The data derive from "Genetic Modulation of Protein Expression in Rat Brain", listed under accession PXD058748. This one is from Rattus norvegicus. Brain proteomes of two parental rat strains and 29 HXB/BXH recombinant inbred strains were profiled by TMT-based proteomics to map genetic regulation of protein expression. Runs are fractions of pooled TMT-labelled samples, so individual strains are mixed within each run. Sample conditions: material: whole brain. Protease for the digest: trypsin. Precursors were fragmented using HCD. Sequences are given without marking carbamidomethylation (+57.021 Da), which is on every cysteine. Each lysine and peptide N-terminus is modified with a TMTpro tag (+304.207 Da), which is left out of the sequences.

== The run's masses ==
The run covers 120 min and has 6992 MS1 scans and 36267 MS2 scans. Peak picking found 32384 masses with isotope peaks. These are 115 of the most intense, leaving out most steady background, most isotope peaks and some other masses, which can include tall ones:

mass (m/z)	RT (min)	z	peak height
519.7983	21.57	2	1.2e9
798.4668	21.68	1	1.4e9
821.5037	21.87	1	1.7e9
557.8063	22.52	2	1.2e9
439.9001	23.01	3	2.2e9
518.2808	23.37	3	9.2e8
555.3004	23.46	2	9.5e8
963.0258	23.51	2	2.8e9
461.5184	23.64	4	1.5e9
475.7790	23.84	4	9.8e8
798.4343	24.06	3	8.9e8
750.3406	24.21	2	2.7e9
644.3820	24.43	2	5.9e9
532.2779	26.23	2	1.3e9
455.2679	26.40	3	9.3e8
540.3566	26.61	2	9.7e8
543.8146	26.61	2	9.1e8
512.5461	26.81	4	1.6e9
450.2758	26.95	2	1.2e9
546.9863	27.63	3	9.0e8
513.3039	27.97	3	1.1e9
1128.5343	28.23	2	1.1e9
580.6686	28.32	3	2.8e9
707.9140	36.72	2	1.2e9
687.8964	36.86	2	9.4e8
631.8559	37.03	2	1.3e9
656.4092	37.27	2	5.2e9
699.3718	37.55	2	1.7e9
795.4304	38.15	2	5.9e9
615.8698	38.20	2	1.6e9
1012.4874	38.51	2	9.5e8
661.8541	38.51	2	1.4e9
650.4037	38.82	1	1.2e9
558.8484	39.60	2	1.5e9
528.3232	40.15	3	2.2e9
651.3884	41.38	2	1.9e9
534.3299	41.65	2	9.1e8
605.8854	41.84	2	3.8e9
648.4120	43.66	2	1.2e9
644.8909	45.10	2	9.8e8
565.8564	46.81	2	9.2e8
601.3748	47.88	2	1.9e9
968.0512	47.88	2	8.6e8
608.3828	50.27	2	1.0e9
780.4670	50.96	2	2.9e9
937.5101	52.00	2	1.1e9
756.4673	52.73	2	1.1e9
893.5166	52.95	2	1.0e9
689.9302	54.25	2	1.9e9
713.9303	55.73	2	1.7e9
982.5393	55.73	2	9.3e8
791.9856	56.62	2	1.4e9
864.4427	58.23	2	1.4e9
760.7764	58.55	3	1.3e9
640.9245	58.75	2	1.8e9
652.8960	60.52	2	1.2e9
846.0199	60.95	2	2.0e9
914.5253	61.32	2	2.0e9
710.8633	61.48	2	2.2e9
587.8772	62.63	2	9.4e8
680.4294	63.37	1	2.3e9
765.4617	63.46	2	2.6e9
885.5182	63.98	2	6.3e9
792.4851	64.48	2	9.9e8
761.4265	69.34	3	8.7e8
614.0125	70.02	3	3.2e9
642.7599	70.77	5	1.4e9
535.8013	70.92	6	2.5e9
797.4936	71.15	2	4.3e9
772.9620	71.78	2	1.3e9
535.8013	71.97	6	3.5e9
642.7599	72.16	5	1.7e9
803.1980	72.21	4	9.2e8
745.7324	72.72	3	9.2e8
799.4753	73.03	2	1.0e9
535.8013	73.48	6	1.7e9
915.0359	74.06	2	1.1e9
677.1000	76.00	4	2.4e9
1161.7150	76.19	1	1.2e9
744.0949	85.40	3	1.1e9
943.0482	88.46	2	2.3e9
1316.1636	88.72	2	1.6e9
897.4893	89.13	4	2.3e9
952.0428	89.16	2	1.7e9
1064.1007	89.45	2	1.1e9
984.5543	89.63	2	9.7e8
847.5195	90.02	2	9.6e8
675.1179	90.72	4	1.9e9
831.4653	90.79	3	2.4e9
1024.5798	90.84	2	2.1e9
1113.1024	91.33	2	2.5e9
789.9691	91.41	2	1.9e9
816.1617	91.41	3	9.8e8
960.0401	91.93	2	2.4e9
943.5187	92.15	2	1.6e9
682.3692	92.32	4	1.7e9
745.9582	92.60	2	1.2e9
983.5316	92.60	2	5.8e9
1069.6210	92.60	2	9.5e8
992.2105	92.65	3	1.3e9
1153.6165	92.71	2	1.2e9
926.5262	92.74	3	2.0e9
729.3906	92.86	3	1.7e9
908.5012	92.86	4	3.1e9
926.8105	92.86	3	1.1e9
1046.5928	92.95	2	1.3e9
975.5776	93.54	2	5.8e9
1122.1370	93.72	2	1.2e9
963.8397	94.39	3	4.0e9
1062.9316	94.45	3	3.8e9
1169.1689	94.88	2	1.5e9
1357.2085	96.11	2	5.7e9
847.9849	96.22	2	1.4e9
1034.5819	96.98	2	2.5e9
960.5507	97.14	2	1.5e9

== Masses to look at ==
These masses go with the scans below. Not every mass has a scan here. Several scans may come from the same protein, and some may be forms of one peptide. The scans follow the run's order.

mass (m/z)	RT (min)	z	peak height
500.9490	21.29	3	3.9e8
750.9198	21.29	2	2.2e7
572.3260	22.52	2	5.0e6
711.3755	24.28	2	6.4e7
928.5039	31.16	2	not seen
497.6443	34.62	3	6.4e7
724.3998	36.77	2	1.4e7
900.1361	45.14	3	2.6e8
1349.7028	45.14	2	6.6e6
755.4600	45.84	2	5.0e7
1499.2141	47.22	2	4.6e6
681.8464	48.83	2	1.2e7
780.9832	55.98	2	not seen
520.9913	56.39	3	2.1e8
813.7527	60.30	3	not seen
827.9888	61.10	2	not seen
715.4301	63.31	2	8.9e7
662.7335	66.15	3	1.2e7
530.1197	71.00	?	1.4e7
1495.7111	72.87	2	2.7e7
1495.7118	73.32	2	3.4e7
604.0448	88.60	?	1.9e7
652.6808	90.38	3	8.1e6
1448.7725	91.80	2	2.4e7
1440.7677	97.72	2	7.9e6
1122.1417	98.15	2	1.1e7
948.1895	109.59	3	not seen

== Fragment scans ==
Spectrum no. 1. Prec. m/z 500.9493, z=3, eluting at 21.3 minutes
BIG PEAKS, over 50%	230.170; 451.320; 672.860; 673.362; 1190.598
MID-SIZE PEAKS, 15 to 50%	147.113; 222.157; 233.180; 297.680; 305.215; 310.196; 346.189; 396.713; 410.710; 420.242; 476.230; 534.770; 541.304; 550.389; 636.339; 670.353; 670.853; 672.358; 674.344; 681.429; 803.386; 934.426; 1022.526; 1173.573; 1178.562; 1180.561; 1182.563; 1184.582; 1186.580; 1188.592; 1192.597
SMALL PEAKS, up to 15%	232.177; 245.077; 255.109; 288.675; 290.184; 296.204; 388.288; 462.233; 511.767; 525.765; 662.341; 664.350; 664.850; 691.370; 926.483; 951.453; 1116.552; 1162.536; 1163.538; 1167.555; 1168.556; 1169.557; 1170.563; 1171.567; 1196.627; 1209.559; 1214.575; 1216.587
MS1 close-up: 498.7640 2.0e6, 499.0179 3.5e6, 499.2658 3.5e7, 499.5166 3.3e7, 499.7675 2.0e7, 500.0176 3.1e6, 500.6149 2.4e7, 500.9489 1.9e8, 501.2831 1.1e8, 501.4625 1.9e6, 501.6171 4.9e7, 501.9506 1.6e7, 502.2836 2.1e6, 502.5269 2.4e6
Best match: DRDEMVK
Probability: 99%
From: Plasma membrane calcium-transporting ATPase 2 (Atp2b2, P11506)
Explained peaks: 451.32 y1 | 550.39 y2 | 681.43 y3 | 541.30 y6^2+ | 420.24 b1 | 288.68 b2^2+ | 691.37 b3 | 346.19 b3^2+ | 410.71 b4^2+ | 951.45 b5 | 476.23 b5^2+ | 525.77 b6^2+ | 673.36 b3-H2O | 674.34 b3-NH3 | 803.39 b4-NH3 | 934.43 b5-NH3 | 305.22 cleaved tag

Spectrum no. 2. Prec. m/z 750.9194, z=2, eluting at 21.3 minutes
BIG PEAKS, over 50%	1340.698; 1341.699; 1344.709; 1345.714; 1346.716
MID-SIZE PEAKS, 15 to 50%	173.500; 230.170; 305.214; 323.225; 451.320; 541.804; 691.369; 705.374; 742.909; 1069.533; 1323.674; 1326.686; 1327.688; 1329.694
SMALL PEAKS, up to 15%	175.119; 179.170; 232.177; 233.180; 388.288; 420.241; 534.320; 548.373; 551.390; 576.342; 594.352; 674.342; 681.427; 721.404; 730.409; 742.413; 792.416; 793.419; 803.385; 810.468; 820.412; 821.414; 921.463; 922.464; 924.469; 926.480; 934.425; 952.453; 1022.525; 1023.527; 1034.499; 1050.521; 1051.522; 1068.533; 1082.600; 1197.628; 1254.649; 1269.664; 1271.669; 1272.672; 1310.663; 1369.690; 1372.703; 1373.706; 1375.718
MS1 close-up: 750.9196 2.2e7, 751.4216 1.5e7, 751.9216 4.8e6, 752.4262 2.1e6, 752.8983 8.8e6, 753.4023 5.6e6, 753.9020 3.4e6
Same neutral mass as scan 1, at another charge and at about the same time. Recurring here: scan 1's b1, b3, y1 and y3.
Best match: DRDEMVK
Probability: 90%
From: Plasma membrane calcium-transporting ATPase 2 (Atp2b2, P11506)
Explained peaks: 451.32 y1 | 681.43 y3 | 810.47 y4 | 420.24 b1 | 576.34 b2 | 691.37 b3 | 820.41 b4 | 1050.52 b6 | 674.34 b3-NH3 | 803.39 b4-NH3 | 934.43 b5-NH3 | 792.42 a4 | 1022.53 a6 | 742.41 p-NH3^2+ | 305.21 cleaved tag

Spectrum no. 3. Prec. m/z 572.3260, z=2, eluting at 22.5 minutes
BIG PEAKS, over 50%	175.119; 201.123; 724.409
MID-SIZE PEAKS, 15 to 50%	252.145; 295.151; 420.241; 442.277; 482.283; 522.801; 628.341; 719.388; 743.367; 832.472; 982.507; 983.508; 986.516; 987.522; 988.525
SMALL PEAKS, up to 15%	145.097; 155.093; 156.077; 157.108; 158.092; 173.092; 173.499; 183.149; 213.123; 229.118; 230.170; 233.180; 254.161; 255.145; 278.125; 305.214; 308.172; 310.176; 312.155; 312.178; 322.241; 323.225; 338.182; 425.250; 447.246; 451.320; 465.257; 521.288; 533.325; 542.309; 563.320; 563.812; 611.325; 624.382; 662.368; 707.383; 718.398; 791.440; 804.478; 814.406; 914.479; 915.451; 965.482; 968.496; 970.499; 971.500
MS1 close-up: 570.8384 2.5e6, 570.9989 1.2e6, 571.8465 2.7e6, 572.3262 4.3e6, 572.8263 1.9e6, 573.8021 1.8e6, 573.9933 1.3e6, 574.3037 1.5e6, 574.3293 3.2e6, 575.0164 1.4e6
Best match: DLEGLHR
Probability: 99%
From: Stromal interaction molecule 1 (Stim1, P84903)
Explained peaks: 175.12 y1 | 312.18 y2 | 482.28 y4 | 611.33 y5 | 724.41 y6 | 420.24 b1 | 533.33 b2 | 662.37 b3 | 719.39 b4 | 832.47 b5 | 157.11 y1-H2O | 158.09 y1-NH3 | 295.15 y2-NH3 | 465.26 y4-NH3 | 707.38 y6-NH3 | 804.48 a5 | 563.32 p-H2O^2+ | 563.81 p-NH3^2+ | 308.17 int GLH | 305.21 cleaved tag

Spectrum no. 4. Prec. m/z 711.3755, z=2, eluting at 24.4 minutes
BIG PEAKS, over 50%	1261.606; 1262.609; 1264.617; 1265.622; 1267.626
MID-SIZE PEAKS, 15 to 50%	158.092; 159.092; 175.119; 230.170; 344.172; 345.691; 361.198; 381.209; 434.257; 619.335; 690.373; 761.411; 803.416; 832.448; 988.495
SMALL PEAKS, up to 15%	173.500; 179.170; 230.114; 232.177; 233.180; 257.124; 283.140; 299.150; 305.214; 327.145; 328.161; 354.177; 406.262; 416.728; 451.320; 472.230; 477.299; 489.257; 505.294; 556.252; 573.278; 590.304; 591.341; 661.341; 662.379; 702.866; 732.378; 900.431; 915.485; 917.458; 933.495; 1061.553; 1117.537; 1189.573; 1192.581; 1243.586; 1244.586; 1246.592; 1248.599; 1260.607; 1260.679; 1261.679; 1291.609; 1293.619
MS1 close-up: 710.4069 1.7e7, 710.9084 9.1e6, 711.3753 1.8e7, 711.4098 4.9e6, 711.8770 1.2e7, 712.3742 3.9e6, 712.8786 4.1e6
Best match: EANAAATQWR
Probability: 99%
From: Homer protein homolog 3 (Homer3, Q9Z2X5)
Explained peaks: 175.12 y1 | 361.20 y2 | 489.26 y3 | 590.30 y4 | 661.34 y5 | 732.38 y6 | 803.42 y7 | 917.46 y8 | 988.50 y9 | 434.26 b1 | 505.29 b2 | 619.34 b3 | 690.37 b4 | 761.41 b5 | 832.45 b6 | 933.50 b7 | 1061.55 b8 | 158.09 y1-NH3 | 344.17 y2-NH3 | 472.23 y3-NH3 | 573.28 y4-NH3 | 900.43 y8-NH3 | 915.49 b7-H2O | 406.26 a1 | 477.30 a2 | 591.34 a3 | 662.38 a4 | 702.87 p-NH3^2+ | 257.12 int ANA | 328.16 int ANAA | 159.09 imm. W | 305.21 cleaved tag

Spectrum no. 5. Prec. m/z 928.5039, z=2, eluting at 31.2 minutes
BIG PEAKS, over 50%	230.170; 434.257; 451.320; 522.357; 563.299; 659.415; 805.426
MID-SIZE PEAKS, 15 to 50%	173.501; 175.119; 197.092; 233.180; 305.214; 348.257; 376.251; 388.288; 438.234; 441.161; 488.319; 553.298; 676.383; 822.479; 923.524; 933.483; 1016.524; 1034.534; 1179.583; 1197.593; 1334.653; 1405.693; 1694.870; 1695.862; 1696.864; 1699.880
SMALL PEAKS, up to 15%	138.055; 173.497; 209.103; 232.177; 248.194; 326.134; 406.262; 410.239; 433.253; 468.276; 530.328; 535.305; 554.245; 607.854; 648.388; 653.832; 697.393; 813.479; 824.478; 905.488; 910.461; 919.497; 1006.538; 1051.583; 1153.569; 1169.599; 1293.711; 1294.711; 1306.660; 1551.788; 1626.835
Best match: EELEQTYHAK
Probability: 99%
From: Lamin-B1 (Lmnb1, P70615)
Explained peaks: 451.32 y1 | 522.36 y2 | 659.42 y3 | 822.48 y4 | 923.52 y5 | 1051.58 y6 | 1293.71 y8 | 434.26 b1 | 563.30 b2 | 676.38 b3 | 805.43 b4 | 933.48 b5 | 1034.53 b6 | 1197.59 b7 | 1334.65 b8 | 1405.69 b9 | 1016.52 b6-H2O | 1179.58 b7-H2O | 406.26 a1 | 535.31 a2 | 648.39 a3 | 905.49 a5 | 1006.54 a6 | 1169.60 a7 | 1306.66 a8 | 919.50 p-H2O^2+ | 209.10 int HA | 305.21 cleaved tag | 1294.71 y8 M+1

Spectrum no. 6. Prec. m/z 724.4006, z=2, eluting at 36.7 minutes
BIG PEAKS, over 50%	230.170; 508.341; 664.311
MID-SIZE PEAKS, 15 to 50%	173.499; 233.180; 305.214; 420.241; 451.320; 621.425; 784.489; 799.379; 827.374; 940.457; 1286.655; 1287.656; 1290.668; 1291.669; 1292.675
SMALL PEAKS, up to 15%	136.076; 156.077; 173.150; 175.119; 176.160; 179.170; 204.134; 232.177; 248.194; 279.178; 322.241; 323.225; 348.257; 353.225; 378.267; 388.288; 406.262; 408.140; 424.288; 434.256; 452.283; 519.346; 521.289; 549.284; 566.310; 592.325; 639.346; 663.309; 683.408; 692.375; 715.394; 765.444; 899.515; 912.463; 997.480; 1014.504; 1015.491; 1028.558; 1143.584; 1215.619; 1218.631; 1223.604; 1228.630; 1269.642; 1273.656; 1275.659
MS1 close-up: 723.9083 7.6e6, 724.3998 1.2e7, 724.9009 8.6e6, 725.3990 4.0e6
Best match: DEDYLGK
Probability: 99%
From: SEC23-interacting protein (Sec23ip, A6IA18)
Explained peaks: 451.32 y1 | 508.34 y2 | 621.43 y3 | 784.49 y4 | 899.52 y5 | 1028.56 y6 | 420.24 b1 | 549.28 b2 | 664.31 b3 | 827.37 b4 | 940.46 b5 | 997.48 b6 | 521.29 a2 | 799.38 a4 | 912.46 a5 | 715.39 p-H2O^2+ | 408.14 int EDY | 136.08 imm. Y | 305.21 cleaved tag

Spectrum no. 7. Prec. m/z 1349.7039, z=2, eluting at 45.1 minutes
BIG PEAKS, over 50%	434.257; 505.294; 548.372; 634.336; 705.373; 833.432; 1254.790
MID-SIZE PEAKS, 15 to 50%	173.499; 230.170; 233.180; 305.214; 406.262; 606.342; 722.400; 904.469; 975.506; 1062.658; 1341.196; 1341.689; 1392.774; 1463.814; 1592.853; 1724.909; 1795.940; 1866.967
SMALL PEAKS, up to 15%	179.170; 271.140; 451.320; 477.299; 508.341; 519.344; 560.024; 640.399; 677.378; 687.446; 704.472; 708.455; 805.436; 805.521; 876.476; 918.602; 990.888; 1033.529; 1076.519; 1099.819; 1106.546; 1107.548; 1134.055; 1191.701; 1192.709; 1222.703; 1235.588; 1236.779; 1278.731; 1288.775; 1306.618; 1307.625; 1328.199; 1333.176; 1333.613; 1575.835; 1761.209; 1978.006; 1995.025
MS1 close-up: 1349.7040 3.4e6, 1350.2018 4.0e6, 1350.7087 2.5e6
Best match: EAEAQAAMEANSEGSLTRPK
Probability: 99%
From: Complexin-1 (Cplx1, P63041)
Explained peaks: 451.32 y1 | 548.37 y2 | 704.47 y3 | 805.52 y4 | 918.60 y5 | 1062.66 y7 | 1191.70 y8 | 1278.73 y9 | 1392.77 y10 | 1463.81 y11 | 1592.85 y12 | 434.26 b1 | 505.29 b2 | 634.34 b3 | 705.37 b4 | 833.43 b5 | 904.47 b6 | 975.51 b7 | 1106.55 b8 | 1235.59 b9 | 1306.62 b10 | 687.45 y3-NH3 | 1575.84 y12-NH3 | 406.26 a1 | 477.30 a2 | 606.34 a3 | 677.38 a4 | 805.44 a5 | 876.48 a6 | 1341.20 p-NH3^2+ | 271.14 int AQA | 305.21 cleaved tag | 1107.55 b8 M+1 | 1192.71 y8 M+1 | 1307.63 b10 M+1 | 1341.69 p-NH3^2+ M+1

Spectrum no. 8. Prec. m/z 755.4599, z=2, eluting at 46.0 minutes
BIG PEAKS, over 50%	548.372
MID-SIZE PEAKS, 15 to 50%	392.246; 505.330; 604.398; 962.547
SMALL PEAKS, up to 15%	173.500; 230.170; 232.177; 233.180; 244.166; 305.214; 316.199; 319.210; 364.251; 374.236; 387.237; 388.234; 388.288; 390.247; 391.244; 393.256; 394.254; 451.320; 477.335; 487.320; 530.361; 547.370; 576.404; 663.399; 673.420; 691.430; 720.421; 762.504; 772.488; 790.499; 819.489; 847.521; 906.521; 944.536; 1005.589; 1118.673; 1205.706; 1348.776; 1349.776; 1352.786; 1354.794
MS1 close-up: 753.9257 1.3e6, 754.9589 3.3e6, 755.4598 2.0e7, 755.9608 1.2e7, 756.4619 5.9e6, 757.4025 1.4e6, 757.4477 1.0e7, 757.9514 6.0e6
Best match: SIVSVGDPK
Probability: 99%
From: Serine/threonine-protein kinase PAK 1 (Pak1, P35465) (or a close relative)
Explained peaks: 451.32 y1 | 548.37 y2 | 663.40 y3 | 720.42 y4 | 819.49 y5 | 906.52 y6 | 1005.59 y7 | 1118.67 y8 | 392.25 b1 | 505.33 b2 | 604.40 b3 | 691.43 b4 | 790.50 b5 | 847.52 b6 | 962.55 b7 | 530.36 y2-H2O | 487.32 b2-H2O | 673.42 b4-H2O | 772.49 b5-H2O | 944.54 b7-H2O | 364.25 a1 | 477.34 a2 | 576.40 a3 | 762.50 a5 | 305.21 cleaved tag

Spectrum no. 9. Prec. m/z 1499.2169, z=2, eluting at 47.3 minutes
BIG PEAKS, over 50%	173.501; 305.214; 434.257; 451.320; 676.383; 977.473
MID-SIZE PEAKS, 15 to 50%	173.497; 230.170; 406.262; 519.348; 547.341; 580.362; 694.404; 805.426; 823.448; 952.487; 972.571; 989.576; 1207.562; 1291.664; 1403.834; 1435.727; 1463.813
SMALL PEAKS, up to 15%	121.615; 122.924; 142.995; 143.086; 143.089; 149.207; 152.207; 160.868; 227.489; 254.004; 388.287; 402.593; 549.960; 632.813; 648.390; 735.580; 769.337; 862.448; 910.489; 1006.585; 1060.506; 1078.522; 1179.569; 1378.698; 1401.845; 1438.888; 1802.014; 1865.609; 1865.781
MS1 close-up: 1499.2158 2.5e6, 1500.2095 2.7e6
Best match: EIEEGDTEPEEGSPLEEENEK
Probability: 99%
From: Trans-Golgi network integral membrane protein TGN38 (Ttgn1, P19814)
Explained peaks: 451.32 y1 | 580.36 y2 | 694.40 y3 | 823.45 y4 | 952.49 y5 | 1291.66 y8 | 1378.70 y9 | 1435.73 y10 | 434.26 b1 | 547.34 b2 | 676.38 b3 | 805.43 b4 | 862.45 b5 | 977.47 b6 | 1078.52 b7 | 1207.56 b8 | 1060.51 b7-H2O | 406.26 a1 | 519.35 a2 | 648.39 a3 | 1179.57 a8 | 305.21 cleaved tag

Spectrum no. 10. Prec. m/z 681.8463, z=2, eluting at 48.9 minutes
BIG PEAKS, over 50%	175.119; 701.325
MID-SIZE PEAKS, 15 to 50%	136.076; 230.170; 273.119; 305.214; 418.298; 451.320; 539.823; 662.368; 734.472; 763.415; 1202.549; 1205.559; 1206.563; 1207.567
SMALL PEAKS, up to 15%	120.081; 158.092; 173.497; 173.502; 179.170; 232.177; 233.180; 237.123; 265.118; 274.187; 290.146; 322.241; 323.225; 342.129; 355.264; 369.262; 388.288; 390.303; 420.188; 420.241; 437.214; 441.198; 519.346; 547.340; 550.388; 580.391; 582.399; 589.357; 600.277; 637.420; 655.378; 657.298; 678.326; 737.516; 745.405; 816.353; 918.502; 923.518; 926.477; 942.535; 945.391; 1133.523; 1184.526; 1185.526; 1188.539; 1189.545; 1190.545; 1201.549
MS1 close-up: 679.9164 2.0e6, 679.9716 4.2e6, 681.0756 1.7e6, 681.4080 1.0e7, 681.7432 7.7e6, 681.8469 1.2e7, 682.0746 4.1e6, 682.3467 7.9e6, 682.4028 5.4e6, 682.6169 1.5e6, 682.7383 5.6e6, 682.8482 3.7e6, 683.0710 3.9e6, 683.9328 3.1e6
Best match: LEDTYFDR
Probability: 99%
From: Hydroxymethylglutaryl-CoA synthase, cytoplasmic (Hmgcs1, P17425)
Explained peaks: 175.12 y1 | 290.15 y2 | 437.21 y3 | 600.28 y4 | 701.33 y5 | 816.35 y6 | 945.39 y7 | 418.30 b1 | 547.34 b2 | 662.37 b3 | 763.42 b4 | 926.48 b5 | 158.09 y1-NH3 | 273.12 y2-NH3 | 420.19 y3-NH3 | 745.41 b4-H2O | 390.30 a1 | 519.35 a2 | 237.12 int TY-CO | 265.12 int TY | 120.08 imm. F | 136.08 imm. Y | 305.21 cleaved tag

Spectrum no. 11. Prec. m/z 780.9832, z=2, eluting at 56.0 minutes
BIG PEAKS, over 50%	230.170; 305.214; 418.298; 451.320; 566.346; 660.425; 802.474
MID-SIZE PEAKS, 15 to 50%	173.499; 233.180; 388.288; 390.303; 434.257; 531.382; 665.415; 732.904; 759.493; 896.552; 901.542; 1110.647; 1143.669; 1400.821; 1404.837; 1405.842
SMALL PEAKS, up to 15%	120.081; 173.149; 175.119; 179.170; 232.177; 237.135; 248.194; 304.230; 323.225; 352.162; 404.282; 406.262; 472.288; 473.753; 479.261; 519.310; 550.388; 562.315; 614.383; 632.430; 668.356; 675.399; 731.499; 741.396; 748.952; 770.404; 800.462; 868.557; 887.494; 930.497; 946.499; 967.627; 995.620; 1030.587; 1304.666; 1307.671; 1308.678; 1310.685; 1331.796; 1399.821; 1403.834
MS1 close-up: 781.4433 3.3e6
Best match: ILEVHVDK
Probability: 90%
Alternatives: IIEVHVDK [10%]
From: DnaJ homolog subfamily A member 2 (Dnaja2, O35824)
Explained peaks (first sequence): 451.32 y1 | 566.35 y2 | 665.42 y3 | 802.47 y4 | 901.54 y5 | 1030.59 y6 | 1143.67 y7 | 418.30 b1 | 531.38 b2 | 660.43 b3 | 759.49 b4 | 896.55 b5 | 995.62 b6 | 1110.65 b7 | 390.30 a1 | 632.43 a3 | 731.50 a4 | 868.56 a5 | 967.63 a6 | 237.14 int VH | 352.16 int HVD | 479.26 int LEVH | 305.21 cleaved tag

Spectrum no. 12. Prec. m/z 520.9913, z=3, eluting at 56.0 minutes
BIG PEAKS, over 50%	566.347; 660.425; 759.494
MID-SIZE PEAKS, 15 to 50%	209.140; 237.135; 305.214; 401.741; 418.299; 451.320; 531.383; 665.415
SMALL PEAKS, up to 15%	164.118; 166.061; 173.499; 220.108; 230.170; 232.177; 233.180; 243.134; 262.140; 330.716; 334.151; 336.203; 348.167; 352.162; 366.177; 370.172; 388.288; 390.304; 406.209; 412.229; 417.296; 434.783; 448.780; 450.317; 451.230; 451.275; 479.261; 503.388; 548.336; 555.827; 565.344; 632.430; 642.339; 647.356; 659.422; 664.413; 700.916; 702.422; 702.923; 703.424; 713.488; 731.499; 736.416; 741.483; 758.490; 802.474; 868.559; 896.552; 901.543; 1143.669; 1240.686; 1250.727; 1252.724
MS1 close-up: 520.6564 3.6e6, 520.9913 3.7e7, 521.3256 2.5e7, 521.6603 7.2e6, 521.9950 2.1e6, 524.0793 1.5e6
Same neutral mass as scan 11, in a different charge state and at about the same time. The peaks in common include that scan's b4, b5, y1, y2, y3, y4, y5 and y7.
Best match: ILEVHVDK
Probability: 90%
Alternatives: IIEVHVDK [10%]
From: DnaJ homolog subfamily A member 2 (Dnaja2, O35824)
Explained peaks (first sequence): 451.32 y1 | 566.35 y2 | 665.42 y3 | 802.47 y4 | 401.74 y4^2+ | 901.54 y5 | 451.28 y5^2+ | 1143.67 y7 | 418.30 b1 | 531.38 b2 | 660.43 b3 | 759.49 b4 | 896.55 b5 | 448.78 b5^2+ | 555.83 b7^2+ | 548.34 y2-H2O | 741.48 b4-H2O | 390.30 a1 | 503.39 a2 | 632.43 a3 | 731.50 a4 | 868.56 a5 | 209.14 int VH-CO | 237.14 int VH | 243.13 int LE | 336.20 int VHV | 348.17 int EVH-H2O | 352.16 int HVD | 366.18 int EVH | 451.23 int VHVD | 479.26 int LEVH | 305.21 cleaved tag

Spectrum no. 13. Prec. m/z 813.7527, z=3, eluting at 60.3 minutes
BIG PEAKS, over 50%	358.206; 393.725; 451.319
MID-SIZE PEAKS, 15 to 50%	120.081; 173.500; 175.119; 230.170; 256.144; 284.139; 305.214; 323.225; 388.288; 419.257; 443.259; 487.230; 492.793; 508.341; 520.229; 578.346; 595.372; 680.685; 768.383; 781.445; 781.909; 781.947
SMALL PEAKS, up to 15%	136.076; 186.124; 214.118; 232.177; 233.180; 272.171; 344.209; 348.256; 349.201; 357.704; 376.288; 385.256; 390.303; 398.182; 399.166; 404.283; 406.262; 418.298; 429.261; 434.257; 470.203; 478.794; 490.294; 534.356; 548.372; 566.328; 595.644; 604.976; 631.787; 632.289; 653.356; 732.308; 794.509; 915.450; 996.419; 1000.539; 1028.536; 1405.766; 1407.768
Best match: TATHAVVFAQLYTPDGQCR
Probability: 99%
From: Peroxisomal acyl-coenzyme A oxidase 3 (Acox3, Q63448)
Explained peaks: 175.12 y1 | 520.23 y4 | 732.31 y6 | 996.42 y8 | 406.26 b1 | 578.35 b3 | 358.21 b4^2+ | 393.73 b5^2+ | 443.26 b6^2+ | 492.79 b7^2+ | 566.33 b8^2+ | 349.20 b4-H2O^2+ | 434.26 b6-H2O^2+ | 120.08 imm. F | 136.08 imm. Y | 305.21 cleaved tag

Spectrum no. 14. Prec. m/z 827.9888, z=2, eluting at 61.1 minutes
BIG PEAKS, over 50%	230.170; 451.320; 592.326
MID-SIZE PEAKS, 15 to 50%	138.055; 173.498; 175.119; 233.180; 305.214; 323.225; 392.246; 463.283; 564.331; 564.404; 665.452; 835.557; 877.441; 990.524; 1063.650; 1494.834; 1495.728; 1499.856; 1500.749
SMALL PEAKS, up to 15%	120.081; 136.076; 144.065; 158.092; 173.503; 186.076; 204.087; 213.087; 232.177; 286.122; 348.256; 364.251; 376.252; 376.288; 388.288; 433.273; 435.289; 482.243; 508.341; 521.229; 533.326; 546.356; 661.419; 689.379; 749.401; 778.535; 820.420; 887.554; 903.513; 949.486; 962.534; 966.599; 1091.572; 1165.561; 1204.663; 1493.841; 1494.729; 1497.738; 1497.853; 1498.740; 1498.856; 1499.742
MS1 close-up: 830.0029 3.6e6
Best match: SAEPMGITLK
Probability: 99%
From: 55 kDa erythrocyte membrane protein (Mpp1, Q6F6B2)
Explained peaks: 451.32 y1 | 564.40 y2 | 665.45 y3 | 778.54 y4 | 835.56 y5 | 966.60 y6 | 1063.65 y7 | 392.25 b1 | 463.28 b2 | 592.33 b3 | 689.38 b4 | 820.42 b5 | 877.44 b6 | 990.52 b7 | 1091.57 b8 | 1204.66 b9 | 364.25 a1 | 435.29 a2 | 564.33 a3 | 962.53 a7 | 286.12 int PMG | 305.21 cleaved tag

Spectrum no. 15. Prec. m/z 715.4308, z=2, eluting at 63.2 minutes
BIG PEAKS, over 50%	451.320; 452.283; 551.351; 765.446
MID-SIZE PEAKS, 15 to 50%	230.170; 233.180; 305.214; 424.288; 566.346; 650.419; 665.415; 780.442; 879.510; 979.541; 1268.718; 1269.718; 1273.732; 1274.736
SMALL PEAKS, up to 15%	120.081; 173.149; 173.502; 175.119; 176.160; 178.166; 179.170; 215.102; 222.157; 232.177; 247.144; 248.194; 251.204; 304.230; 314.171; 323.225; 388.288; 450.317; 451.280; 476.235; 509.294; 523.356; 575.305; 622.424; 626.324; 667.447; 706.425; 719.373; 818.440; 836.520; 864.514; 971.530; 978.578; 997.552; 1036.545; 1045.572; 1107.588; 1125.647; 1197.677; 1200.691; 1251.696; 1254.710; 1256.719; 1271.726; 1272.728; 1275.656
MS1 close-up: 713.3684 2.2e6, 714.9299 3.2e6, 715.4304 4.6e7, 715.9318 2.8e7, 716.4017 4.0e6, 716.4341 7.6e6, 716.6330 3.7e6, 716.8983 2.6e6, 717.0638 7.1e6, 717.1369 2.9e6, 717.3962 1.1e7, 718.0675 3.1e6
Best match: FVVDVDK
Probability: 99%
From: 26S proteasome regulatory subunit 8 (Psmc5, P62198)
Explained peaks: 451.32 y1 | 566.35 y2 | 665.42 y3 | 780.44 y4 | 879.51 y5 | 978.58 y6 | 452.28 b1 | 551.35 b2 | 650.42 b3 | 765.45 b4 | 864.51 b5 | 979.54 b6 | 424.29 a1 | 523.36 a2 | 622.42 a3 | 836.52 a5 | 706.43 p-H2O^2+ | 215.10 int VD | 314.17 int VVD | 120.08 imm. F | 305.21 cleaved tag

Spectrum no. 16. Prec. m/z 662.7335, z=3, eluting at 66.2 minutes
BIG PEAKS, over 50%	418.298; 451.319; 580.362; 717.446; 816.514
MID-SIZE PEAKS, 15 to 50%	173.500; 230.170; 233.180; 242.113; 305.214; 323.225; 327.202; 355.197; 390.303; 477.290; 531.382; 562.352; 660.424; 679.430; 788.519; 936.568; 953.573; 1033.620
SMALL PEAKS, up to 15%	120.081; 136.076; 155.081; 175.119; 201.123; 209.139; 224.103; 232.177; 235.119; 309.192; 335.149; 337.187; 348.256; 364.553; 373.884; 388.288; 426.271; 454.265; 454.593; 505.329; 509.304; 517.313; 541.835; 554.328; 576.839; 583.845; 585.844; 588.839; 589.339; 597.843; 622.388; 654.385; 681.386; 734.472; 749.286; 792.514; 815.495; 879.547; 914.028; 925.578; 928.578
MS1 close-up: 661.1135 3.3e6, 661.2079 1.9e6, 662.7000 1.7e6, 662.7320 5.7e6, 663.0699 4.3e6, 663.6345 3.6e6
Best match: LIEGVHPGSLVEK
Probability: 99%
From: Stromal interaction molecule 1 (Stim1, P84903)
Explained peaks: 451.32 y1 | 580.36 y2 | 679.43 y3 | 792.51 y4 | 879.55 y5 | 936.57 y6 | 1033.62 y7 | 517.31 y7^2+ | 585.84 y8^2+ | 418.30 b1 | 531.38 b2 | 660.42 b3 | 717.45 b4 | 816.51 b5 | 953.57 b6 | 477.29 b6^2+ | 554.33 b8^2+ | 597.84 b9^2+ | 654.39 b10^2+ | 562.35 y2-H2O | 576.84 y8-H2O^2+ | 588.84 b9-H2O^2+ | 390.30 a1 | 788.52 a5 | 925.58 a6 | 155.08 int PG | 201.12 int SL | 224.10 int PGS-H2O | 235.12 int HP | 242.11 int PGS | 355.20 int PGSL | 454.27 int PGSLV | 305.21 cleaved tag | 589.34 b9-H2O^2+ M+1

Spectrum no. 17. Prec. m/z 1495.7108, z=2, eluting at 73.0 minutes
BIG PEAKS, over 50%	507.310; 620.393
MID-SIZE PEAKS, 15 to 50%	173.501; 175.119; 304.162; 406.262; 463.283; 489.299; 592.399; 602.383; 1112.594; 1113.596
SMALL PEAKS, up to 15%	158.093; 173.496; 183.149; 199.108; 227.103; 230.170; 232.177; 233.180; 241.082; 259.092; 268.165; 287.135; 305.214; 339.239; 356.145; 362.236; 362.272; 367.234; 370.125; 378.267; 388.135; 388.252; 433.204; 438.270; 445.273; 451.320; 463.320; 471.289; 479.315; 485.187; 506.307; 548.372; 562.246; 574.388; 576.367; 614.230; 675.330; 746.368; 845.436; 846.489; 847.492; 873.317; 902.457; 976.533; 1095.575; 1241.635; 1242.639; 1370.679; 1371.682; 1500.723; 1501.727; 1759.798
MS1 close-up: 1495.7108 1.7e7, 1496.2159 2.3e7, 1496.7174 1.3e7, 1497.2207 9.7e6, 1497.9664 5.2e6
Best match: TTIPEEEEEEEEEPIGVAIEEER
Probability: 99%
From: a variant or close relative of Lamin-B1 (Lmnb1, P70615)
Explained peaks: 175.12 y1 | 304.16 y2 | 433.20 y3 | 562.25 y4 | 675.33 y5 | 746.37 y6 | 845.44 y7 | 902.46 y8 | 1112.59 y10 | 1241.64 y11 | 1370.68 y12 | 406.26 b1 | 507.31 b2 | 620.39 b3 | 846.49 b5 | 158.09 y1-NH3 | 287.14 y2-NH3 | 1095.58 y10-NH3 | 489.30 b2-H2O | 602.38 b3-H2O | 378.27 a1 | 479.32 a2 | 592.40 a3 | 199.11 int PE-CO | 227.10 int PE | 241.08 int EE-H2O | 259.09 int EE | 268.17 int PIG | 356.15 int PEE | 367.23 int PIGV | 370.13 int EEE-H2O | 388.14 int EEE | 438.27 int PIGVA | 485.19 int PEEE | 614.23 int PEEEE | 305.21 cleaved tag | 1113.60 y10 M+1 | 1371.68 y12 M+1

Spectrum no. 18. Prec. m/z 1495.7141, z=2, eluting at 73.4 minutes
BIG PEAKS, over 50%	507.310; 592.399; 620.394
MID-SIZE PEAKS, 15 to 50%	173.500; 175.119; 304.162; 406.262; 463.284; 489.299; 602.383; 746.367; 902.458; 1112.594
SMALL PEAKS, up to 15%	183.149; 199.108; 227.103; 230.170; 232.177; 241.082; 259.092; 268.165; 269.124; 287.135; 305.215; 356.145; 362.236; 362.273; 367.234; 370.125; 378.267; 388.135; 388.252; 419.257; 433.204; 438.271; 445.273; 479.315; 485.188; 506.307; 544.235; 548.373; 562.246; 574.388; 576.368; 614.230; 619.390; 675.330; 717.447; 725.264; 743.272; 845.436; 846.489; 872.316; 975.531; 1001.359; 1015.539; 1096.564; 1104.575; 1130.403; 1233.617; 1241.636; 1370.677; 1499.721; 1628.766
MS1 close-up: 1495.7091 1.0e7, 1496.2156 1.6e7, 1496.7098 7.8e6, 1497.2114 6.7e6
Same precursor as scan 17 and at about the same time. Recurring here: that scan's y4, y5, y6, y7, y8, y10, y11 and y12.
Best match: TTIPEEEEEEEEEPIGVAIEEER
Probability: 99%
From: a variant or close relative of Lamin-B1 (Lmnb1, P70615)
Explained peaks: 175.12 y1 | 304.16 y2 | 433.20 y3 | 562.25 y4 | 675.33 y5 | 746.37 y6 | 845.44 y7 | 902.46 y8 | 1015.54 y9 | 1112.59 y10 | 1241.64 y11 | 1370.68 y12 | 1499.72 y13 | 1628.77 y14 | 406.26 b1 | 507.31 b2 | 620.39 b3 | 717.45 b4 | 846.49 b5 | 975.53 b6 | 1104.58 b7 | 1233.62 b8 | 287.14 y2-NH3 | 544.24 y4-H2O | 489.30 b2-H2O | 602.38 b3-H2O | 378.27 a1 | 479.32 a2 | 592.40 a3 | 199.11 int PE-CO | 227.10 int PE | 241.08 int EE-H2O | 259.09 int EE | 268.17 int PIG | 356.15 int PEE | 367.23 int PIGV | 370.13 int EEE-H2O | 388.14 int EEE | 438.27 int PIGVA | 485.19 int PEEE | 614.23 int PEEEE | 743.27 int PEEEEE | 305.22 cleaved tag

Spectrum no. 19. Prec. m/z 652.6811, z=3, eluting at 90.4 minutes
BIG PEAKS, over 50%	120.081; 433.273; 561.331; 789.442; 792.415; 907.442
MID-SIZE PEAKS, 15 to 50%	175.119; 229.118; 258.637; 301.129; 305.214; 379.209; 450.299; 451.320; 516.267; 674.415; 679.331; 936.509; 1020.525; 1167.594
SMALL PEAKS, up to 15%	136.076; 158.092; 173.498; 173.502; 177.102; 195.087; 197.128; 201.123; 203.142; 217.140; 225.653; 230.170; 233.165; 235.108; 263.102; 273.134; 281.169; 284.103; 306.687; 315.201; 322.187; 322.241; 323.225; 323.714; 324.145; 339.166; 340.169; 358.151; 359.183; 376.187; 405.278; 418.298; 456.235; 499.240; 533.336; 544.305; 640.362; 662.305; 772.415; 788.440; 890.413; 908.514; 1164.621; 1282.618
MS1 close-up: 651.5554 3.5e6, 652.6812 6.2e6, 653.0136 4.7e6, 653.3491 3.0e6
Best match: QQIDFLDIYHGFR
Probability: 99%
From: LETM1 domain containing 1 (Letmd1, B0K026)
Explained peaks: 175.12 y1 | 322.19 y2 | 379.21 y3 | 516.27 y4 | 258.64 y4^2+ | 679.33 y5 | 340.17 y5^2+ | 792.42 y6 | 907.44 y7 | 1020.53 y8 | 1167.59 y9 | 1282.62 y10 | 433.27 b1 | 561.33 b2 | 674.42 b3 | 789.44 b4 | 936.51 b5 | 1164.62 b7 | 158.09 y1-NH3 | 499.24 y4-NH3 | 662.31 y5-NH3 | 890.41 y7-NH3 | 544.31 b2-NH3 | 772.42 b4-NH3 | 405.28 a1 | 533.34 a2 | 908.51 a5 | 195.09 int HG | 201.12 int ID-CO | 229.12 int ID | 235.11 int DF-CO | 263.10 int DF | 273.13 int YH-CO | 301.13 int YH | 358.15 int YHG | 376.19 int IDF | 120.08 imm. F | 136.08 imm. Y | 305.21 cleaved tag

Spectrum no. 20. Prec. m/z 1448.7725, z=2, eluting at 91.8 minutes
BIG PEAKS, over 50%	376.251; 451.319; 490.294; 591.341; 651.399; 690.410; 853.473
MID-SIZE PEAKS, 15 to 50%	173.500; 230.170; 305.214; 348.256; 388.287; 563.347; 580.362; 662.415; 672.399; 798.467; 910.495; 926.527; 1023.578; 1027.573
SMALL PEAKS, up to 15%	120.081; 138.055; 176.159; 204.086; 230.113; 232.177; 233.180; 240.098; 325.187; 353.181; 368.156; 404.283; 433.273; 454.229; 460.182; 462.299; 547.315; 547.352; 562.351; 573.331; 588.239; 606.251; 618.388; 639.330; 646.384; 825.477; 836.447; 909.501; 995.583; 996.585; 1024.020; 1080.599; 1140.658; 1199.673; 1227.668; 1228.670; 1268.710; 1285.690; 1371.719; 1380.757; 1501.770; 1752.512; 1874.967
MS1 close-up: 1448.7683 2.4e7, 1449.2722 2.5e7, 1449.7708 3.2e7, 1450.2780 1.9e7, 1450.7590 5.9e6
Best match: ANTVYGLGFGSEQQLTQFAEK
Probability: 99%
From: Homer protein homolog 3 (Homer3, Q9Z2X5)
Explained peaks: 451.32 y1 | 580.36 y2 | 651.40 y3 | 798.47 y4 | 926.53 y5 | 1027.57 y6 | 1140.66 y7 | 1268.71 y8 | 376.25 b1 | 490.29 b2 | 591.34 b3 | 690.41 b4 | 853.47 b5 | 910.50 b6 | 1023.58 b7 | 1080.60 b8 | 1227.67 b9 | 1371.72 b11 | 562.35 y2-H2O | 909.50 y5-NH3 | 573.33 b3-H2O | 672.40 b4-H2O | 836.45 b5-NH3 | 348.26 a1 | 462.30 a2 | 563.35 a3 | 662.42 a4 | 825.48 a5 | 995.58 a7 | 1199.67 a9 | 230.11 int TQ | 120.08 imm. F | 305.21 cleaved tag | 996.59 a7 M+1 | 1228.67 b9 M+1

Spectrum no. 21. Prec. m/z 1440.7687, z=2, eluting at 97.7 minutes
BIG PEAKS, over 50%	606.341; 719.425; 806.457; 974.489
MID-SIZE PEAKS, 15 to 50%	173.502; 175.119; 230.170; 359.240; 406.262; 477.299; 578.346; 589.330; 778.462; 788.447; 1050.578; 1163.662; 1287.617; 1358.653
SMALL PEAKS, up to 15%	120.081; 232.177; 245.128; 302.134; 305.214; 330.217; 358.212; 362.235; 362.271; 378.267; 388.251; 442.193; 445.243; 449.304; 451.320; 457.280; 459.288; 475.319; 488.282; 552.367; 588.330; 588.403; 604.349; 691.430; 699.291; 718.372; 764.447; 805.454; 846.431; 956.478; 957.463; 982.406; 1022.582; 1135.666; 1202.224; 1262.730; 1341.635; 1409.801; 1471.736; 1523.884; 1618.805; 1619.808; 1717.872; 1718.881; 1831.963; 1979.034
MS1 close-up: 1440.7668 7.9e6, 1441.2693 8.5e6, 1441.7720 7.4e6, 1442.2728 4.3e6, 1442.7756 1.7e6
Best match: TAELSPFIVFIAPTDQGAETEALR
Probability: 99%
From: 55 kDa erythrocyte membrane protein (Mpp1, Q6F6B2)
Explained peaks: 175.12 y1 | 359.24 y3 | 488.28 y4 | 589.33 y5 | 718.37 y6 | 846.43 y8 | 974.49 y9 | 1287.62 y12 | 1358.65 y13 | 1471.74 y14 | 1618.81 y15 | 1717.87 y16 | 406.26 b1 | 477.30 b2 | 606.34 b3 | 719.43 b4 | 806.46 b5 | 1050.58 b7 | 1163.66 b8 | 1262.73 b9 | 1409.80 b10 | 956.48 y9-H2O | 957.46 y9-NH3 | 1341.64 y13-NH3 | 459.29 b2-H2O | 588.33 b3-H2O | 788.45 b5-H2O | 378.27 a1 | 449.30 a2 | 578.35 a3 | 691.43 a4 | 778.46 a5 | 1022.58 a7 | 1135.67 a8 | 245.13 int PF | 302.13 int AET | 358.21 int PFI | 442.19 int PTDQ | 445.24 int LSPF | 457.28 int PFIV | 604.35 int PFIVF | 120.08 imm. F | 305.21 cleaved tag | 1619.81 y15 M+1

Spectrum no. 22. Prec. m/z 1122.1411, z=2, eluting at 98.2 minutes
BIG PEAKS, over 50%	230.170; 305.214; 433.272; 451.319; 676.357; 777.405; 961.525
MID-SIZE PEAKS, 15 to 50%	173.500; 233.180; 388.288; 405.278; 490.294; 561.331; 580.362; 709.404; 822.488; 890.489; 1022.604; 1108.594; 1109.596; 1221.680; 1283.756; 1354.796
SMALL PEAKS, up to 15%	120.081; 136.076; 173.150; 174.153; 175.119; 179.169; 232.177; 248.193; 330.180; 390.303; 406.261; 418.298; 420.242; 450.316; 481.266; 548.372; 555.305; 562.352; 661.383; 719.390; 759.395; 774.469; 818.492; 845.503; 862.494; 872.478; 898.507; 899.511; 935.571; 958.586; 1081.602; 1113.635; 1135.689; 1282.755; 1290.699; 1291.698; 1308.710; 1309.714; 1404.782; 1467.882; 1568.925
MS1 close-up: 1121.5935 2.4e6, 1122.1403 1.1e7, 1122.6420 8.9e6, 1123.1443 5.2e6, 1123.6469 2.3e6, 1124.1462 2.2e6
Best match: QGADTLAFISLLEEK
Probability: 99%
From: Metaxin-1 (Mtx1, A0A0G2JU49)
Explained peaks: 451.32 y1 | 580.36 y2 | 709.40 y3 | 822.49 y4 | 935.57 y5 | 1022.60 y6 | 1135.69 y7 | 1282.76 y8 | 433.27 b1 | 490.29 b2 | 561.33 b3 | 676.36 b4 | 777.41 b5 | 890.49 b6 | 961.53 b7 | 1108.59 b8 | 1221.68 b9 | 1308.71 b10 | 562.35 y2-H2O | 759.40 b5-H2O | 872.48 b6-H2O | 1290.70 b10-H2O | 405.28 a1 | 862.49 a6 | 1113.64 p-NH3^2+ | 120.08 imm. F | 305.21 cleaved tag | 1109.60 b8 M+1 | 1309.71 b10 M+1

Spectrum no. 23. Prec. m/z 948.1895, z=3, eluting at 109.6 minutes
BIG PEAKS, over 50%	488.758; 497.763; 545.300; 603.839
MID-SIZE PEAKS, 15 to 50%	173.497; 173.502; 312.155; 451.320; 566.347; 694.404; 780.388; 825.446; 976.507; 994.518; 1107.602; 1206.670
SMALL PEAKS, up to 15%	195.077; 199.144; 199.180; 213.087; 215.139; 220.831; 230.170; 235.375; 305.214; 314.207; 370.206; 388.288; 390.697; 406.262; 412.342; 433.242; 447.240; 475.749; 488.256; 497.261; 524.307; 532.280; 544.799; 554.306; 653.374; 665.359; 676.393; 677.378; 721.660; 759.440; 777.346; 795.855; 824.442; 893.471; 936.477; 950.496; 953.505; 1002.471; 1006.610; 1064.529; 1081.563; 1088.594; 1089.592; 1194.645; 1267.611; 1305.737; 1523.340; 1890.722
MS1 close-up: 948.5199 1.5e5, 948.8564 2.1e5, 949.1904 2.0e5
Best match: TMQDITLVVETLLQQMQDK
Probability: 99%
From: Heat shock factor-binding protein 1 (Hsbp1, Q8K3X8)
Explained peaks: 451.32 y1 | 566.35 y2 | 694.40 y3 | 825.45 y4 | 953.51 y5 | 1081.56 y6 | 1194.65 y7 | 406.26 b1 | 665.36 b3 | 780.39 b4 | 893.47 b5 | 994.52 b6 | 1107.60 b7 | 1206.67 b8 | 1305.74 b9 | 676.39 y3-H2O | 677.38 y3-NH3 | 936.48 y5-NH3 | 1064.53 y6-NH3 | 532.28 y6-H2O^2+ | 976.51 b6-H2O | 314.21 int TLV | 370.21 int LQQ | 305.21 cleaved tag

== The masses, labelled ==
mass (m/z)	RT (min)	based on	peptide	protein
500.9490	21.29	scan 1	DRDEMVK	Atp2b2
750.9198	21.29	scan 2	DRDEMVK	Atp2b2
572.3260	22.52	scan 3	DLEGLHR	Stim1
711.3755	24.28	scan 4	EANAAATQWR	Homer3
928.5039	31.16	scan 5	EELEQTYHAK	Lmnb1
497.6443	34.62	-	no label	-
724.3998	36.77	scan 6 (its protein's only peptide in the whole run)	DEDYLGK	Sec23ip (rests on one peptide)
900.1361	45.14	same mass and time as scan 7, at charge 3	EAEAQAAMEANSEGSLTRPK	Cplx1
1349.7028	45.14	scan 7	EAEAQAAMEANSEGSLTRPK	Cplx1
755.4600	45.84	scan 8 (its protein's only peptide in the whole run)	SIVSVGDPK	Pak1 (or a close relative) (rests on one peptide)
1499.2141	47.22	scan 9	EIEEGDTEPEEGSPLEEENEK	Ttgn1
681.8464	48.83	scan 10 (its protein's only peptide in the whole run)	LEDTYFDR	Hmgcs1 (rests on one peptide)
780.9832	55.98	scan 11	ILEVHVDK	Dnaja2
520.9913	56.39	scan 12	ILEVHVDK	Dnaja2
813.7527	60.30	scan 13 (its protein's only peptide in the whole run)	TATHAVVFAQLYTPDGQCR	Acox3 (rests on one peptide)
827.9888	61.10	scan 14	SAEPMGITLK	Mpp1
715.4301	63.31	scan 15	FVVDVDK	Psmc5
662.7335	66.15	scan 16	LIEGVHPGSLVEK	Stim1
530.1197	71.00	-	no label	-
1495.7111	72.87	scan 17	TTIPEEEEEEEEEPIGVAIEEER	a variant or close relative of Lmnb1
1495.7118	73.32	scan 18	TTIPEEEEEEEEEPIGVAIEEER	a variant or close relative of Lmnb1
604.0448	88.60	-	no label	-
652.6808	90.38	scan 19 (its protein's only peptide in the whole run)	QQIDFLDIYHGFR	Letmd1 (rests on one peptide)
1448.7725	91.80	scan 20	ANTVYGLGFGSEQQLTQFAEK	Homer3
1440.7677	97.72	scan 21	TAELSPFIVFIAPTDQGAETEALR	Mpp1
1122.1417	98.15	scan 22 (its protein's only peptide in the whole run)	QGADTLAFISLLEEK	Mtx1 (rests on one peptide)
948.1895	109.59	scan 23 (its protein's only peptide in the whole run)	TMQDITLVVETLLQQMQDK	Hsbp1 (rests on one peptide)

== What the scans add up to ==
- Scans 3 and 16: 2 peptides of Stromal interaction molecule 1 (Stim1, P84903). These scans cover residues 247-253 and 559-571 of its 685 residues.
- Scans 4 and 20: 2 peptides of Homer protein homolog 3 (Homer3, Q9Z2X5). These scans cover residues 85-105 and 204-213 of its 358 residues.
- Scans 5, 17 and 18: 2 peptides of Lamin-B1 (Lmnb1, P70615) or of its close relatives.
- Scans 14 and 21: 2 peptides of 55 kDa erythrocyte membrane protein (Mpp1, Q6F6B2). These scans cover residues 78-87 and 391-414 of its 467 residues.